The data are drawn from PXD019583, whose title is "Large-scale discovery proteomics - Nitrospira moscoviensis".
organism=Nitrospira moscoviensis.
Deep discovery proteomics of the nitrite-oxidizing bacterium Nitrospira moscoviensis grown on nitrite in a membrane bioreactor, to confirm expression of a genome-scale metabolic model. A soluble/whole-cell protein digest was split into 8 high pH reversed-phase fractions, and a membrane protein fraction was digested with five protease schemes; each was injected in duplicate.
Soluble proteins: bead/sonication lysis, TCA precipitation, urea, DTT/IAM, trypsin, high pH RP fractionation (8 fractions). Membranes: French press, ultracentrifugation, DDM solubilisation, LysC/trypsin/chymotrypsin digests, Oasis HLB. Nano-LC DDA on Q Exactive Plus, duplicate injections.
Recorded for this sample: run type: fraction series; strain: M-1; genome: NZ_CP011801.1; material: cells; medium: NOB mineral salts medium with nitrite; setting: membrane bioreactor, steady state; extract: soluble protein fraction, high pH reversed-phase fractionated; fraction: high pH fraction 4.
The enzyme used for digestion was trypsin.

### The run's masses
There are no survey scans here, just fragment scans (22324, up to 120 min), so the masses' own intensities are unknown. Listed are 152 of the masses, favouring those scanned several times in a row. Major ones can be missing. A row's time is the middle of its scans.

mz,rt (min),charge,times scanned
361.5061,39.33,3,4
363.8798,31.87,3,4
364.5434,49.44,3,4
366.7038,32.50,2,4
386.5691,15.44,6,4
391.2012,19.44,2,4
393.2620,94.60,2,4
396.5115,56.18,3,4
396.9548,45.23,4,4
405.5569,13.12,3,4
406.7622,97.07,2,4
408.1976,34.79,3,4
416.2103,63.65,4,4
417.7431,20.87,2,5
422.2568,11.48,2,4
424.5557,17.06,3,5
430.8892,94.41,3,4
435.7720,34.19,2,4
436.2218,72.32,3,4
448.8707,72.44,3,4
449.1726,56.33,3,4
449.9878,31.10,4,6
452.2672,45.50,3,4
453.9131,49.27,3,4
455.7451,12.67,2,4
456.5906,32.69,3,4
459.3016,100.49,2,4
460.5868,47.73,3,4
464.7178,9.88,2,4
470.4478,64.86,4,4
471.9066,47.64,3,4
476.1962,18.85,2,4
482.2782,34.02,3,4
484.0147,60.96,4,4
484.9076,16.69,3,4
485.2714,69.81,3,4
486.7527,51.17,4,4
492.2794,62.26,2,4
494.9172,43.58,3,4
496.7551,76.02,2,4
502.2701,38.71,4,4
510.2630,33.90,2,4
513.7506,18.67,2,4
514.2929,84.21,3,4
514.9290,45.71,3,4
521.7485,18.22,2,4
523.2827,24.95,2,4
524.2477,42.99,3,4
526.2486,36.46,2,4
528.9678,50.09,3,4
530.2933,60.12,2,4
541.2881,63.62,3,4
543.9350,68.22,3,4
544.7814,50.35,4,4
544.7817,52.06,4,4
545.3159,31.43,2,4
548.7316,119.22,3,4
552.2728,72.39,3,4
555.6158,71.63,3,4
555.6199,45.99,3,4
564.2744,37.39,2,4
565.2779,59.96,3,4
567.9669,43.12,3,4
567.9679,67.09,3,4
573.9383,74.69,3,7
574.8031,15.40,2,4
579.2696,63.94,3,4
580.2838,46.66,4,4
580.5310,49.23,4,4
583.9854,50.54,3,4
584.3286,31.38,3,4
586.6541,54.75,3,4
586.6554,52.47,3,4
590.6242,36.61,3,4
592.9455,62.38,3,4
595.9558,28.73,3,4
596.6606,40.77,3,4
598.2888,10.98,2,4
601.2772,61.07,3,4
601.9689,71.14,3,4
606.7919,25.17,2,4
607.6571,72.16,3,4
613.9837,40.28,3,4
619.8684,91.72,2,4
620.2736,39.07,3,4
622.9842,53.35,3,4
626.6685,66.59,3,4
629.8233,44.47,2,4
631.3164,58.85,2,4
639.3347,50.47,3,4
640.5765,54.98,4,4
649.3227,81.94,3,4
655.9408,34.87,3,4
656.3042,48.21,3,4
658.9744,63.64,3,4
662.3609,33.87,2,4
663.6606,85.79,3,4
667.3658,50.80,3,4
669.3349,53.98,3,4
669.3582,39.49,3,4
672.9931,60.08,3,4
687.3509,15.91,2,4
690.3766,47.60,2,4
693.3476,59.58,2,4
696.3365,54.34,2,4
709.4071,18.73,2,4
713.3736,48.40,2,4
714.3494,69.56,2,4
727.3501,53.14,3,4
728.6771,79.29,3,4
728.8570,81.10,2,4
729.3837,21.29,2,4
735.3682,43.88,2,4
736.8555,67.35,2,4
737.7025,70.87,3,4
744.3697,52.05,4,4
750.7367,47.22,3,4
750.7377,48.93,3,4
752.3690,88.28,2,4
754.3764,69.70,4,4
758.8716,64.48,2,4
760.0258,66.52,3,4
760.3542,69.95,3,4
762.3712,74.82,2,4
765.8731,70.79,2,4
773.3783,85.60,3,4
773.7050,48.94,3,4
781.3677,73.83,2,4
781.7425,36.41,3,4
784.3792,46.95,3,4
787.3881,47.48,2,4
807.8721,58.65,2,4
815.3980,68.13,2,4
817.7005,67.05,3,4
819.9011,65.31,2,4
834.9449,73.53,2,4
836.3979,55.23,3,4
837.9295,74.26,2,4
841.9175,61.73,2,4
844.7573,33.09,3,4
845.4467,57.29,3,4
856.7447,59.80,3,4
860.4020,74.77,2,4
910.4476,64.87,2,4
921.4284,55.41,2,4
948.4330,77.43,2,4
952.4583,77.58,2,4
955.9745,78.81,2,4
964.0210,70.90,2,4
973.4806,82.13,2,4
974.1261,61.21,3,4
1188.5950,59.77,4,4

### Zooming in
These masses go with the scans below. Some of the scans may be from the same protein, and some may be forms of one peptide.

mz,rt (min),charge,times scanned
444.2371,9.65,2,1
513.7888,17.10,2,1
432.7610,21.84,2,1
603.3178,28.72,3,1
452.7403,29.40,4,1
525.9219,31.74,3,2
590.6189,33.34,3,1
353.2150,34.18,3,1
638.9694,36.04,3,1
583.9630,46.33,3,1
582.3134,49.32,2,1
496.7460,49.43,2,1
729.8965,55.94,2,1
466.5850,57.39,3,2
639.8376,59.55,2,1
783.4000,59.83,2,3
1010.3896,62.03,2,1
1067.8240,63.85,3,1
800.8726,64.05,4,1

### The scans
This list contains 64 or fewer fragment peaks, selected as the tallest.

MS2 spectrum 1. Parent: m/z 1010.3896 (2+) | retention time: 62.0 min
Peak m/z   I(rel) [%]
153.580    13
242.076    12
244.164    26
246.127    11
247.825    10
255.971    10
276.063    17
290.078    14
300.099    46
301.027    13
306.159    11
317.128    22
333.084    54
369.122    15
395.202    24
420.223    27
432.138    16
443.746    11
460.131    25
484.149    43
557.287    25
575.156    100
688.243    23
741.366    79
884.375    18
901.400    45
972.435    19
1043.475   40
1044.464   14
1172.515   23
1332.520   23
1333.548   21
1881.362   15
Marked peaks: 276.063 internal C[+57.0215]D | 290.078 internal C[+57.0215]E | 300.099 b3+ | 317.128 internal VGC[+57.0215] | 333.084 internal GC[+57.0215]D | 420.223 y3+ | 432.138 a4+ | 460.131 b4+ | 557.287 y4+ | 575.156 b5+ | 688.243 b6+ | 741.366 y6+ | 884.375 y7-NH3+ | 901.400 y7+ | 972.435 y8+ | 1043.475 y9+ | 1172.515 y10+
Candidates, best first:
* C[+39.9949]VGC[+57.0215]DLC[+57.0215]EAAC[+57.0215]PSHC[+57.0215]IK (prob. 0.70)
* anything else (prob. 0.30)

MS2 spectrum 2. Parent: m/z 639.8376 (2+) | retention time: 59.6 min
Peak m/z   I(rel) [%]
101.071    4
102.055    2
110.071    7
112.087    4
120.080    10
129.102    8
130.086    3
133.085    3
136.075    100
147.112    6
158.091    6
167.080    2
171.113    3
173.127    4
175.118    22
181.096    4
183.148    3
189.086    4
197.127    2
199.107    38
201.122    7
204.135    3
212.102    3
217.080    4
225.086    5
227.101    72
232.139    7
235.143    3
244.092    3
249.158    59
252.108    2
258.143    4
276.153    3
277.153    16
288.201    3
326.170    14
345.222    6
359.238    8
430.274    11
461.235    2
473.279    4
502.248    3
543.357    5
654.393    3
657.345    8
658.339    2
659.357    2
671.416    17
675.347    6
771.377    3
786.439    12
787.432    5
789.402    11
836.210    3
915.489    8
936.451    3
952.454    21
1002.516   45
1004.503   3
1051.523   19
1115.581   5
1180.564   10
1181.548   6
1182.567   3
Marked peaks: 101.071 imm(Q) | 102.055 imm(E) | 112.087 imm(R-NH3) | 136.075 imm(Y) | 158.091 y1-NH3+ | 173.127 internal LS-CO | 175.118 y1+ | 189.086 internal SE-CO | 201.122 internal LS | 217.080 internal SE | 244.092 internal DQ | 249.158 a2+ | 277.153 b2+ | 288.201 y2+ | 359.238 y3+ | 430.274 y4+ | 543.357 y5+ | 654.393 y6-NH3+ | 671.416 y6+ | 786.439 y7+ | 915.489 y8+ | 1002.516 y9+
Candidates, best first:
* YLSEDQLAALR (prob. 0.99)

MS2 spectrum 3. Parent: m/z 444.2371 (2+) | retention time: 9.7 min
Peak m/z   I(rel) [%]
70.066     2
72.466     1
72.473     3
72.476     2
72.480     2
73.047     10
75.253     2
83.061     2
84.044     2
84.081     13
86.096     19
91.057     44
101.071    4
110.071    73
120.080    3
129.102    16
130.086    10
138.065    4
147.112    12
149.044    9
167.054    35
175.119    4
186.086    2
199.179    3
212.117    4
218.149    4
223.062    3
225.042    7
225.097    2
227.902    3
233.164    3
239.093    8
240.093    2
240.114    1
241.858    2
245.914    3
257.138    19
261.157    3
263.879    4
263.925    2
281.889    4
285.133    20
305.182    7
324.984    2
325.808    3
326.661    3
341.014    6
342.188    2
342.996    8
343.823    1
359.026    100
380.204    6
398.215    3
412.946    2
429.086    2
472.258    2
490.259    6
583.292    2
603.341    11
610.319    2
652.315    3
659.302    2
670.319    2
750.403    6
Marked peaks: 84.044 imm(Q-NH3) | 84.081 imm(K-NH3) | 86.096 imm(L/I) | 101.071 imm(Q) | 110.071 imm(H) | 120.080 imm(F) | 129.102 y1-H2O+ | 130.086 y1-NH3+ | 147.112 y1+ | 218.149 y2+ | 257.138 a2+ | 285.133 b2+ | 305.182 y3+ | 326.661 b6-H2O++ | 380.204 b3-H2O+ | 398.215 b3+ | 490.259 y5+ | 583.292 b5+ | 603.341 y6+ | 652.315 b6-H2O+ | 670.319 b6+ | 750.403 y7+
Candidates, best first:
* HFLGQSAK (prob. 0.99)

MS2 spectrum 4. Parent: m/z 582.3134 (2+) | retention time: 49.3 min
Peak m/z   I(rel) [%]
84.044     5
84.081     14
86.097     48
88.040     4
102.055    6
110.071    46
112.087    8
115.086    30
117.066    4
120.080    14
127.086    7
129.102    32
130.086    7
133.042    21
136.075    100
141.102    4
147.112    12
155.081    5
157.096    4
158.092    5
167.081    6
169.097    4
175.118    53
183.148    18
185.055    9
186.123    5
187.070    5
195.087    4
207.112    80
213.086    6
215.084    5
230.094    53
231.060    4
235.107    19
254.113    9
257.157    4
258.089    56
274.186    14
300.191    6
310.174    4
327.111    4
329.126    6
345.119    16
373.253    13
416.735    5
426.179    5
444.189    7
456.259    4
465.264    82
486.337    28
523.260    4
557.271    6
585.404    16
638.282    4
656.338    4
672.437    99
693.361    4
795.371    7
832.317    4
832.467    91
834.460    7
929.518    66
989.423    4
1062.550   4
Marked peaks: 86.097 imm(L/I) | 112.087 imm(R-NH3) | 133.042 imm(C(cam)) | 136.075 imm(Y) | 141.102 internal AP-CO | 158.092 y1-NH3+ | 169.097 internal AP | 175.118 y1+ | 207.112 a2+ | 230.094 internal PC[+57.0215]-CO | 235.107 b2+ | 257.157 y2-NH3+ | 258.089 internal PC[+57.0215] | 274.186 y2+ | 300.191 internal SVL | 327.111 internal PC[+57.0215]S-H2O | 329.126 internal APC[+57.0215] | 345.119 internal PC[+57.0215]S | 373.253 y3+ | 416.735 y7++ | 444.189 internal PC[+57.0215]SV | 456.259 y8-H2O++ | 465.264 y8++ | 486.337 y4+ | 557.271 internal PC[+57.0215]SVL | 585.404 y5+ | 656.338 internal PC[+57.0215]SVLV | 672.437 y6+ | 832.467 y7+ | 929.518 y8+
Candidates, best first:
* YAPC[+57.0215]SVLVVR (prob. 0.99)

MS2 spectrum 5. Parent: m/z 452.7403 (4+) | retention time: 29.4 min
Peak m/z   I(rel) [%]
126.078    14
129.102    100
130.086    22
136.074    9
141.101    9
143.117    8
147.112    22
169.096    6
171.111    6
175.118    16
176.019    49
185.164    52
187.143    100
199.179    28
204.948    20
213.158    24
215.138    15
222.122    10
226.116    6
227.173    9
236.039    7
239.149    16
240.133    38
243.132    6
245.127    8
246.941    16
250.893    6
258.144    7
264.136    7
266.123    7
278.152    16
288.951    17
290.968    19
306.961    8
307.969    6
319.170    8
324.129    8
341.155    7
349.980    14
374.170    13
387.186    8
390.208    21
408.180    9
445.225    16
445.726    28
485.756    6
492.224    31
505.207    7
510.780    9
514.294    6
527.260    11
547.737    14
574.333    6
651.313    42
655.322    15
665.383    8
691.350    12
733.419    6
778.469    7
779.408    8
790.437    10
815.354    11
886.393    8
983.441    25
Marked peaks: 175.118 y1+ | 185.164 a2+ | 213.158 b2+ | 264.136 y5++ | 266.123 internal GAH | 319.170 y3+ | 387.186 internal EKE | 390.208 y4+ | 408.180 y8++ | 492.224 y10++ | 527.260 y5+ | 547.737 y11-H2O++ | 655.322 y7+ | 815.354 y8+ | 886.393 y9+ | 983.441 y10+
Candidates, best first:
* IVLIEKEPAC[+57.0215]GAHASGR (prob. 0.99)

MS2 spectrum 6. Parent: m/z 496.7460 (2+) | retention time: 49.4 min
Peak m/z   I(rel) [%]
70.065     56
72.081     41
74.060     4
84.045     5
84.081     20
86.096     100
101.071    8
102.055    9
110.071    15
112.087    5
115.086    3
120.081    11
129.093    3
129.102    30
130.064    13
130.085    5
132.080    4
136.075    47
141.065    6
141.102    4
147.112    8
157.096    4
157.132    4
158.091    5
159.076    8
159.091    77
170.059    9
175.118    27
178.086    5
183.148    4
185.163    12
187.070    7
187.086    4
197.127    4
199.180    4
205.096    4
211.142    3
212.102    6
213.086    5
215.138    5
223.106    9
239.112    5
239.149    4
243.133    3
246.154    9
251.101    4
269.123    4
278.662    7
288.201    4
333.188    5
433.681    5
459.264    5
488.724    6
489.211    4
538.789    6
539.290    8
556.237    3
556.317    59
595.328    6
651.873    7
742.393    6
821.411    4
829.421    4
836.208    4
Marked peaks: 70.065 imm(P) | 86.096 imm(L/I) | 112.087 imm(R-NH3) | 136.075 imm(Y) | 158.091 y1-NH3+ | 159.091 imm(W) | 175.118 y1+ | 223.106 a2+ | 251.101 b2+ | 269.123 internal PGN | 278.662 y5++ | 288.201 y2+ | 459.264 y4+ | 539.290 y5-NH3+ | 556.317 y5+ | 742.393 y6+ | 829.421 y7+
Candidates, best first:
* YSWPGNIR (prob. 0.99)

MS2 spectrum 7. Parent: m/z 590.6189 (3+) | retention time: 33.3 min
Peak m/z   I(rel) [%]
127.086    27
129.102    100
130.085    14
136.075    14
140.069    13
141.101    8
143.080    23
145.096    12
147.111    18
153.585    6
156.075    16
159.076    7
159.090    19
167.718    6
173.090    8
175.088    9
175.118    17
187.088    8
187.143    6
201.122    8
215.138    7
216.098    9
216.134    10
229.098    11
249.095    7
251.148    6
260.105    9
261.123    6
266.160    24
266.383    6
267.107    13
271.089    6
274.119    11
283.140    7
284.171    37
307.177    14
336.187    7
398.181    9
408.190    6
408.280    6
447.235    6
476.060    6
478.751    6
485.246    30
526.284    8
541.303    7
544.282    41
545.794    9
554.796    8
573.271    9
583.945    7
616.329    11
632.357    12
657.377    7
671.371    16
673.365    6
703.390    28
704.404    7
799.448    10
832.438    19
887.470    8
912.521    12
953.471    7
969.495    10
Marked peaks: 129.102 y1-H2O+ | 130.085 y1-NH3+ | 136.075 imm(Y) | 143.080 b2+ | 147.111 y1+ | 266.160 y2-H2O+ | 274.119 b3+ | 284.171 y2+ | 398.181 internal PYH | 447.235 y3+ | 544.282 y4+ | 545.794 y10-H2O++ | 554.796 y10++ | 657.377 y5+ | 799.448 y7+
Candidates, best first:
* AAMMQEHTAAALPYHK (prob. 0.99)

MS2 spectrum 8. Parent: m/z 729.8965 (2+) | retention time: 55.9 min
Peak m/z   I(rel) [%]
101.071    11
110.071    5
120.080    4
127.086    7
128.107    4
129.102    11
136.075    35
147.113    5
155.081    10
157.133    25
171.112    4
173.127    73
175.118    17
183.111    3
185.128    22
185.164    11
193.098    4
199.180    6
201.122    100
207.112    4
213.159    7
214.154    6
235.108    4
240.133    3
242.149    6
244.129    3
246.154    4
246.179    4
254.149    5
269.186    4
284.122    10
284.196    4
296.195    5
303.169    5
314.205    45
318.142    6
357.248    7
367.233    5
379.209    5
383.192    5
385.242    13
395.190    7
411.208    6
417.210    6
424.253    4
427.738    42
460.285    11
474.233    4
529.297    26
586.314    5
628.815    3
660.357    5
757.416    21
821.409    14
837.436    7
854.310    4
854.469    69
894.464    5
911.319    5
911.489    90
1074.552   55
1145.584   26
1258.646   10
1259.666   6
Marked peaks: 127.086 internal GP-CO | 136.075 imm(Y) | 155.081 internal GP | 157.133 internal LA-CO | 173.127 a2+ | 175.118 y1+ | 183.111 b2-H2O+ | 185.128 internal LA | 185.164 internal VL-CO | 201.122 b2+ | 207.112 internal AY-CO | 213.159 internal VL | 235.108 internal AY | 246.154 y2+ | 284.196 internal VLA | 296.195 b3-H2O+ | 314.205 b3+ | 318.142 internal YGP | 357.248 a4+ | 367.233 b4-H2O+ | 379.209 y7++ | 385.242 b4+ | 395.190 internal PPAE | 427.738 y8++ | 460.285 y4+ | 757.416 y7+ | 837.436 y8-NH3+ | 854.469 y8+ | 894.464 y9-NH3+ | 911.489 y9+ | 1074.552 y10+ | 1145.584 y11+
Candidates, best first:
* TVLAYGPPAETIAR (prob. 0.99)

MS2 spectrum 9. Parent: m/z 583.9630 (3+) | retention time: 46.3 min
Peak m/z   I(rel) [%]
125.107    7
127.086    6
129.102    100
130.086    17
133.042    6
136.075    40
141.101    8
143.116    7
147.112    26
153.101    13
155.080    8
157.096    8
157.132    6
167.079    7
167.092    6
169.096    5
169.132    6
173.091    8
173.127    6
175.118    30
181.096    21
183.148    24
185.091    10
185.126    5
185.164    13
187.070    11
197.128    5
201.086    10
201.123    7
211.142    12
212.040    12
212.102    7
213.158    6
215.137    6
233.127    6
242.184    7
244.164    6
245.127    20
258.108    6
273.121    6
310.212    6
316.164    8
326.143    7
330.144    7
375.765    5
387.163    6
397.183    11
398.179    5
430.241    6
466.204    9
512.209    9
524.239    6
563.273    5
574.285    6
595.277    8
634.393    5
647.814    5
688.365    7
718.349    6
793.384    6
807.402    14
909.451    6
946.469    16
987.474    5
Marked peaks: none made
Candidates, best first: unknown

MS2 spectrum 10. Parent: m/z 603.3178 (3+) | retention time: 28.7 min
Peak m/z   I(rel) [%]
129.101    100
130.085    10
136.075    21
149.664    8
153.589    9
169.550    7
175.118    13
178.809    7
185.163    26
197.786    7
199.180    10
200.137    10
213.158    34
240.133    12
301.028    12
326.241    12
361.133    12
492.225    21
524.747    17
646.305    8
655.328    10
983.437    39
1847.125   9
Same neutral mass as scan 5, in a different charge state. The peaks in common include that scan's b2+, y1+, y7+, y10+ and y10++.
Marked peaks: 175.118 y1+ | 185.163 a2+ | 213.158 b2+ | 326.241 b3+ | 492.225 y10++ | 655.328 y7+ | 983.437 y10+
Candidates, best first:
* IVLIEKEPAC[+57.0215]GAHASGR (prob. 0.90)

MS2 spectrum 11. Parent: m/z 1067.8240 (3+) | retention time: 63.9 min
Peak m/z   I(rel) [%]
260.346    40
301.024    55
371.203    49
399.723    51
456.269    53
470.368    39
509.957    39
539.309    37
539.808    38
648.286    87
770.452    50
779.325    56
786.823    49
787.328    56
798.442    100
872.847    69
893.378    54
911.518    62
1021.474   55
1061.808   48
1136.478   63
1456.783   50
Marked peaks: 371.203 b3+ | 399.723 b8++ | 456.269 b9++ | 648.286 y7+ | 770.452 a8+ | 779.325 y8+ | 786.823 y15++ | 787.328 y15++ isotope | 798.442 b8+ | 872.847 y17++ | 893.378 y9+ | 911.518 b9+ | 1021.474 y10+ | 1136.478 y11+
Candidates, best first:
* RVDAVTGVITTVAGN[+0.9840]GDSGYEDKNMGGC[+57.0215]GAAR isolated at M+2 (prob. 0.90)

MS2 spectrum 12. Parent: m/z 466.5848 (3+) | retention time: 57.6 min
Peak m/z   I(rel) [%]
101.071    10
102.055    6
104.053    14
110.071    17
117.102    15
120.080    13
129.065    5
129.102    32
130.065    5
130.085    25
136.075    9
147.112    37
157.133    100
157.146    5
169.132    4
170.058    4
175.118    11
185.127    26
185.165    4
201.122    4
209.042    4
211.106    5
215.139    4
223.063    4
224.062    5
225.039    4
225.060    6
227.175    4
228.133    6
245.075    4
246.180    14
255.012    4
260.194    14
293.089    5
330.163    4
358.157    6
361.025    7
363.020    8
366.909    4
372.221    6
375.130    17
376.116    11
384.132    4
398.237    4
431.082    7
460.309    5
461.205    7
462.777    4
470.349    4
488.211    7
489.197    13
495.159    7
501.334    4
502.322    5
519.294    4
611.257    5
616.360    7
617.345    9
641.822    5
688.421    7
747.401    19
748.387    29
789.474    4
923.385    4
Marked peaks: 101.071 imm(Q) | 104.053 imm(M) | 110.071 imm(H) | 129.102 y1-H2O+ | 130.085 y1-NH3+ | 147.112 y1+ | 211.106 b2-NH3+ | 228.133 b2+ | 246.180 y2+ | 330.163 internal IDT | 375.130 internal QMD | 384.132 internal MDH | 460.309 y4+ | 461.205 b8-NH3++ | 462.777 y8++ | 611.257 b5+ | 688.421 y6+
Candidates, best first:
* VQMDHVIDTIVK (prob. 0.99)

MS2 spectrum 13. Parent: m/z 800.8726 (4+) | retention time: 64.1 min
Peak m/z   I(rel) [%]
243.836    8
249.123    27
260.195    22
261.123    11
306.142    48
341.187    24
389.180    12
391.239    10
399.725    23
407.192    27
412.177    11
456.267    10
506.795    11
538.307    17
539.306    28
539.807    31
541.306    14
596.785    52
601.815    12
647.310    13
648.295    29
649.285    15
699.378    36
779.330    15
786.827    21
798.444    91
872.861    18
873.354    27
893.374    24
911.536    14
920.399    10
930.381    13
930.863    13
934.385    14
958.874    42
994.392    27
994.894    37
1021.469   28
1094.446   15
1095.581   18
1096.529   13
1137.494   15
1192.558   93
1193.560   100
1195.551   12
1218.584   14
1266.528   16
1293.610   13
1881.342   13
Marked peaks: 341.187 b7-H2O++ | 399.725 b8++ | 456.267 b9++ | 506.795 b10++ | 541.306 b5+ | 648.295 y7+ | 699.378 b7+ | 779.330 y8+ | 786.827 y15++ | 798.444 b8+ | 872.861 y17++ | 893.374 y9+ | 911.536 b9+ | 930.381 y18++ | 958.874 y19++ | 994.392 y20++ | 994.894 y20++ isotope | 1021.469 y10+ | 1094.446 y22++
Candidates, best first:
* RVDAVTGVITTVAGN[+0.9840]GDSGYEDKNMGGC[+57.0215]GAAR isolated at M+1 (prob. 0.90)

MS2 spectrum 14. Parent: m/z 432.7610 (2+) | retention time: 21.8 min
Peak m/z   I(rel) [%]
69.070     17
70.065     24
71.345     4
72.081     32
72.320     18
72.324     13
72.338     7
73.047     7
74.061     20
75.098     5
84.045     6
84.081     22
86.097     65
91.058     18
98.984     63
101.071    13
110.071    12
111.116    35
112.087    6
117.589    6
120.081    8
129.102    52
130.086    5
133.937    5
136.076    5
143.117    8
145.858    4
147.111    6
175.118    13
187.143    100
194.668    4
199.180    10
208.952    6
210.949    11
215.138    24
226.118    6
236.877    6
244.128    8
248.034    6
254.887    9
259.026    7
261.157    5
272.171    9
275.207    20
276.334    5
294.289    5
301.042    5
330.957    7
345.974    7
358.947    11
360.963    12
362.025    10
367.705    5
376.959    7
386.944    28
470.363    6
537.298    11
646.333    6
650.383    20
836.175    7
Marked peaks: 74.061 a1+ | 84.081 imm(K-NH3) | 86.097 imm(L/I) | 120.081 imm(F) | 129.102 y1-H2O+ | 130.086 y1-NH3+ | 147.111 y1+ | 187.143 a2+ | 215.138 b2+ | 275.207 y2+ | 537.298 y4+ | 650.383 y5+
Candidates, best first:
* TLLFDKK (prob. 0.90)

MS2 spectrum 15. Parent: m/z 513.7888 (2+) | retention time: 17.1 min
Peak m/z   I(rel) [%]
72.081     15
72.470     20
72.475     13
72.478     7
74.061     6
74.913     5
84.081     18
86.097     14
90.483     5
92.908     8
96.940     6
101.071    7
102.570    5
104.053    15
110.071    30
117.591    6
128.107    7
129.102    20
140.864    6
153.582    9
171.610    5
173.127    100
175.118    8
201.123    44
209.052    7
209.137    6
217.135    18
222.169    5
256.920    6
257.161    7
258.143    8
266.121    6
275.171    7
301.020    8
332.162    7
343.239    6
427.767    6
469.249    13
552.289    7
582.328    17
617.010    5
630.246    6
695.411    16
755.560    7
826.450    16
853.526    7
Marked peaks: 72.081 imm(V) | 74.061 a1+ | 84.081 imm(K-NH3) | 86.097 imm(L/I) | 101.071 imm(Q) | 104.053 imm(M) | 110.071 imm(H) | 129.102 y1-H2O+ | 173.127 a2+ | 201.123 b2+ | 257.161 y2-H2O+ | 258.143 y2-NH3+ | 266.121 internal HQ | 275.171 y2+ | 332.162 b3+ | 469.249 y4+ | 582.328 y5+ | 695.411 y6+ | 826.450 y7+
Candidates, best first:
* TVMIIGHQK (prob. 0.99)

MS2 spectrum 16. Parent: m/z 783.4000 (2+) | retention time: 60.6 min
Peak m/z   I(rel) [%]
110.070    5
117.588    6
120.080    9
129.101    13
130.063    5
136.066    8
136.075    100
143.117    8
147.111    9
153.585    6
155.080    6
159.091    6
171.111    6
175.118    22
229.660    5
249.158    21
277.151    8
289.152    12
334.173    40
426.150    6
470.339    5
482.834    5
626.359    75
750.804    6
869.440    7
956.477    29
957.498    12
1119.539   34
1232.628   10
Marked peaks: 136.075 imm(Y) | 143.117 a2+ | 155.080 internal PG | 171.111 b2+ | 175.118 y1+ | 249.158 internal LY-CO | 277.151 internal LY | 334.173 b3+ | 626.359 y6+ | 869.440 y8+ | 956.477 y9+ | 1119.539 y10+ | 1232.628 y11+
Candidates, best first:
* GLYLYSNEPPGSIR (prob. 0.99)

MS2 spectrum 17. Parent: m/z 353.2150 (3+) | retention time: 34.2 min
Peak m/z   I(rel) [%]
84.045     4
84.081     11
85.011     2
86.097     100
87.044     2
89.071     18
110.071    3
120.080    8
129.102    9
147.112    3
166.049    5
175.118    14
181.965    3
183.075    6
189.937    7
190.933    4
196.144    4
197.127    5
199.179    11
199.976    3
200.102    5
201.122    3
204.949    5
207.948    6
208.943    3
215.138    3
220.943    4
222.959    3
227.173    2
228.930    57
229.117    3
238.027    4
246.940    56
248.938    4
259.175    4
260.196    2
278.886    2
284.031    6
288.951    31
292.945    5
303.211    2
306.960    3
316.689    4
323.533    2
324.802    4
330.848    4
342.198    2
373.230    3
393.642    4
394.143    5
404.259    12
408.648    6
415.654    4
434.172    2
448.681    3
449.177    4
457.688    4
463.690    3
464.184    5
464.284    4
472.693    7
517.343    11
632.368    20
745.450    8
Marked peaks: 84.045 imm(Q-NH3) | 84.081 imm(K-NH3) | 86.097 imm(L/I) | 175.118 y1+ | 183.075 b2-NH3+ | 200.102 b2+ | 259.175 y4++ | 303.211 y2+ | 316.689 y5++ | 342.198 internal LLD | 373.230 y6++ | 404.259 y3+ | 517.343 y4+ | 632.368 y5+ | 745.450 y6+
Candidates, best first:
* AQLLDITKR (prob. 0.99)

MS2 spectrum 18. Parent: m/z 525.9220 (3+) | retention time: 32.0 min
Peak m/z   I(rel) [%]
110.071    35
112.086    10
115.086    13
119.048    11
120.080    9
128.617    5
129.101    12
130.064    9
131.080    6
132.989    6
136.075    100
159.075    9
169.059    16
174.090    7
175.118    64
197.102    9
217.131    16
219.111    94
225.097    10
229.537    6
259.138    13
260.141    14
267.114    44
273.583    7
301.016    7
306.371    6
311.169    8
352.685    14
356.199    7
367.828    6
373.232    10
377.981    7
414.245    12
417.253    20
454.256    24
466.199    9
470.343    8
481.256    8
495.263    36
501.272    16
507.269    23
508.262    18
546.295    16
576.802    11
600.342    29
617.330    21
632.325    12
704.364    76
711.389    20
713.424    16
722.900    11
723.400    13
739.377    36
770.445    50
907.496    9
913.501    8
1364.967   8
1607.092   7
Marked peaks: 110.071 imm(H) | 112.086 imm(R-NH3) | 136.075 imm(Y) | 175.118 y1+ | 267.114 a2+ | 414.245 y4+ | 454.256 y9++ | 501.272 y5+ | 576.802 y12++ | 600.342 y6+ | 632.325 y13-H2O++ | 713.424 y7+ | 770.445 y8+ | 907.496 y9+
Candidates, best first:
* YMEGTSHGIVSPAAR (prob. 0.99)
Probable second peptide in the scan: EGGLRPFISAENKR, 3+, precursor 525.28. Ions: 417.253 y3+ | 546.295 y4+ | 617.330 y5+ | 704.364 y6+

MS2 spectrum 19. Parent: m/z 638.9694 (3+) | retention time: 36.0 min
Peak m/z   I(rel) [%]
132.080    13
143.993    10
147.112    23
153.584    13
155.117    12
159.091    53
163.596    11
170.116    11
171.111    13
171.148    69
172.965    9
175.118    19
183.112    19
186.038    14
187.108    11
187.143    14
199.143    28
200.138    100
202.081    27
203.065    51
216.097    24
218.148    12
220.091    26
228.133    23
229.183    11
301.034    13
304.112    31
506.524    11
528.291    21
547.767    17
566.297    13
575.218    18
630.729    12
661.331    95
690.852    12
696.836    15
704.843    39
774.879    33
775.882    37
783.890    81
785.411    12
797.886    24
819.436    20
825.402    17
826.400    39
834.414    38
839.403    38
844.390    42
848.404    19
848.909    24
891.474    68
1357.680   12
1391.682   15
Marked peaks: 159.091 imm(W) | 200.138 a2+ | 202.081 y2-H2O+ | 203.065 y2-NH3+ | 216.097 internal TN | 220.091 y2+ | 228.133 b2+ | 304.112 y3-NH3+ | 528.291 b5+ | 661.331 b13++ | 704.843 b14++ | 797.886 b15++ | 839.403 b16-H2O++ | 844.390 y16++ | 848.404 b16++ | 848.909 b16++ isotope | 1391.682 b14-NH3+
Candidates, best first:
* NISGRPPRPGSSDSWTNS (prob. 0.90)

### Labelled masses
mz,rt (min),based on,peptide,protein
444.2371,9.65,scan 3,HFLGQSAK,Sigma-54 dependent transcriptional regulator (A0A0K2GEB8)
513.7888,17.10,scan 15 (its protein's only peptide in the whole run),TVMIIGHQK,accA (rests on one peptide)
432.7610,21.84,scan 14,TLLFDKK,nuoI
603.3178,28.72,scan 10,IVLIEKEPAC[+57.0215]GAHASGR,L-2-hydroxyglutarate oxidase (A0A0K2GFH2)
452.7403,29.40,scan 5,IVLIEKEPAC[+57.0215]GAHASGR,L-2-hydroxyglutarate oxidase (A0A0K2GFH2)
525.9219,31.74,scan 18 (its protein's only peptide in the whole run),YMEGTSHGIVSPAAR,Glycosyl transferase family 2 (A0A0K2GG31) (rests on one peptide)
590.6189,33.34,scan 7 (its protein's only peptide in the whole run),AAMMQEHTAAALPYHK,cld1 (rests on one peptide)
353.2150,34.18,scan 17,AQLLDITKR,L-2-hydroxyglutarate oxidase (A0A0K2GFH2)
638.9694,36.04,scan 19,NISGRPPRPGSSDSWTNS,Sigma-54 dependent transcriptional regulator (A0A0K2GEB8)
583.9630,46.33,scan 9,not assigned,-
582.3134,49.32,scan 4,YAPC[+57.0215]SVLVVR,Putative Universal stress protein (A0A0K2GH07)
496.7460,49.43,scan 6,YSWPGNIR,zraR
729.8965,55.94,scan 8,TVLAYGPPAETIAR,Putative Universal stress protein (A0A0K2GH07)
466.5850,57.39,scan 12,VQMDHVIDTIVK,Putative Universal stress protein (A0A0K2GH07)
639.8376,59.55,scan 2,YLSEDQLAALR,Putative Universal stress protein (A0A0K2GH07)
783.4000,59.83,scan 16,GLYLYSNEPPGSIR,L-2-hydroxyglutarate oxidase (A0A0K2GFH2)
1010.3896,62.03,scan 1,C[+39.9949]VGC[+57.0215]DLC[+57.0215]EAAC[+57.0215]PSHC[+57.0215]IK (uncertain),"nuoI, if the peptide is right"
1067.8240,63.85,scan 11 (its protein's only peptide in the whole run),RVDAVTGVITTVAGN[+0.9840]GDSGYEDKNMGGC[+57.0215]GAAR isolated at M+2,Teneurin NHL domain-containing protein (A0A0K2GGC8) (rests on one peptide)
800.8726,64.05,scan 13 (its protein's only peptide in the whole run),RVDAVTGVITTVAGN[+0.9840]GDSGYEDKNMGGC[+57.0215]GAAR isolated at M+1,Teneurin NHL domain-containing protein (A0A0K2GGC8) (rests on one peptide)

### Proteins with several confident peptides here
- Scans 2, 4, 8 and 12: 4 peptides of Putative Universal stress protein (NITMOv2_3861, A0A0K2GH07). These scans cover residues 92-105, 203-213, 242-253 and 288-297 of its 299 residues.
- Scans 3 and 19: 2 peptides of Sigma-54 dependent transcriptional regulator (NITMOv2_2895, A0A0K2GEB8). These scans cover residues 338-345 and 461-478 of its 478 residues.
- Scans 5, 10, 16 and 17: 3 peptides of L-2-hydroxyglutarate oxidase (NITMOv2_3317, A0A0K2GFH2). These scans cover residues 31-47, 222-235 and 347-355 of its 399 residues.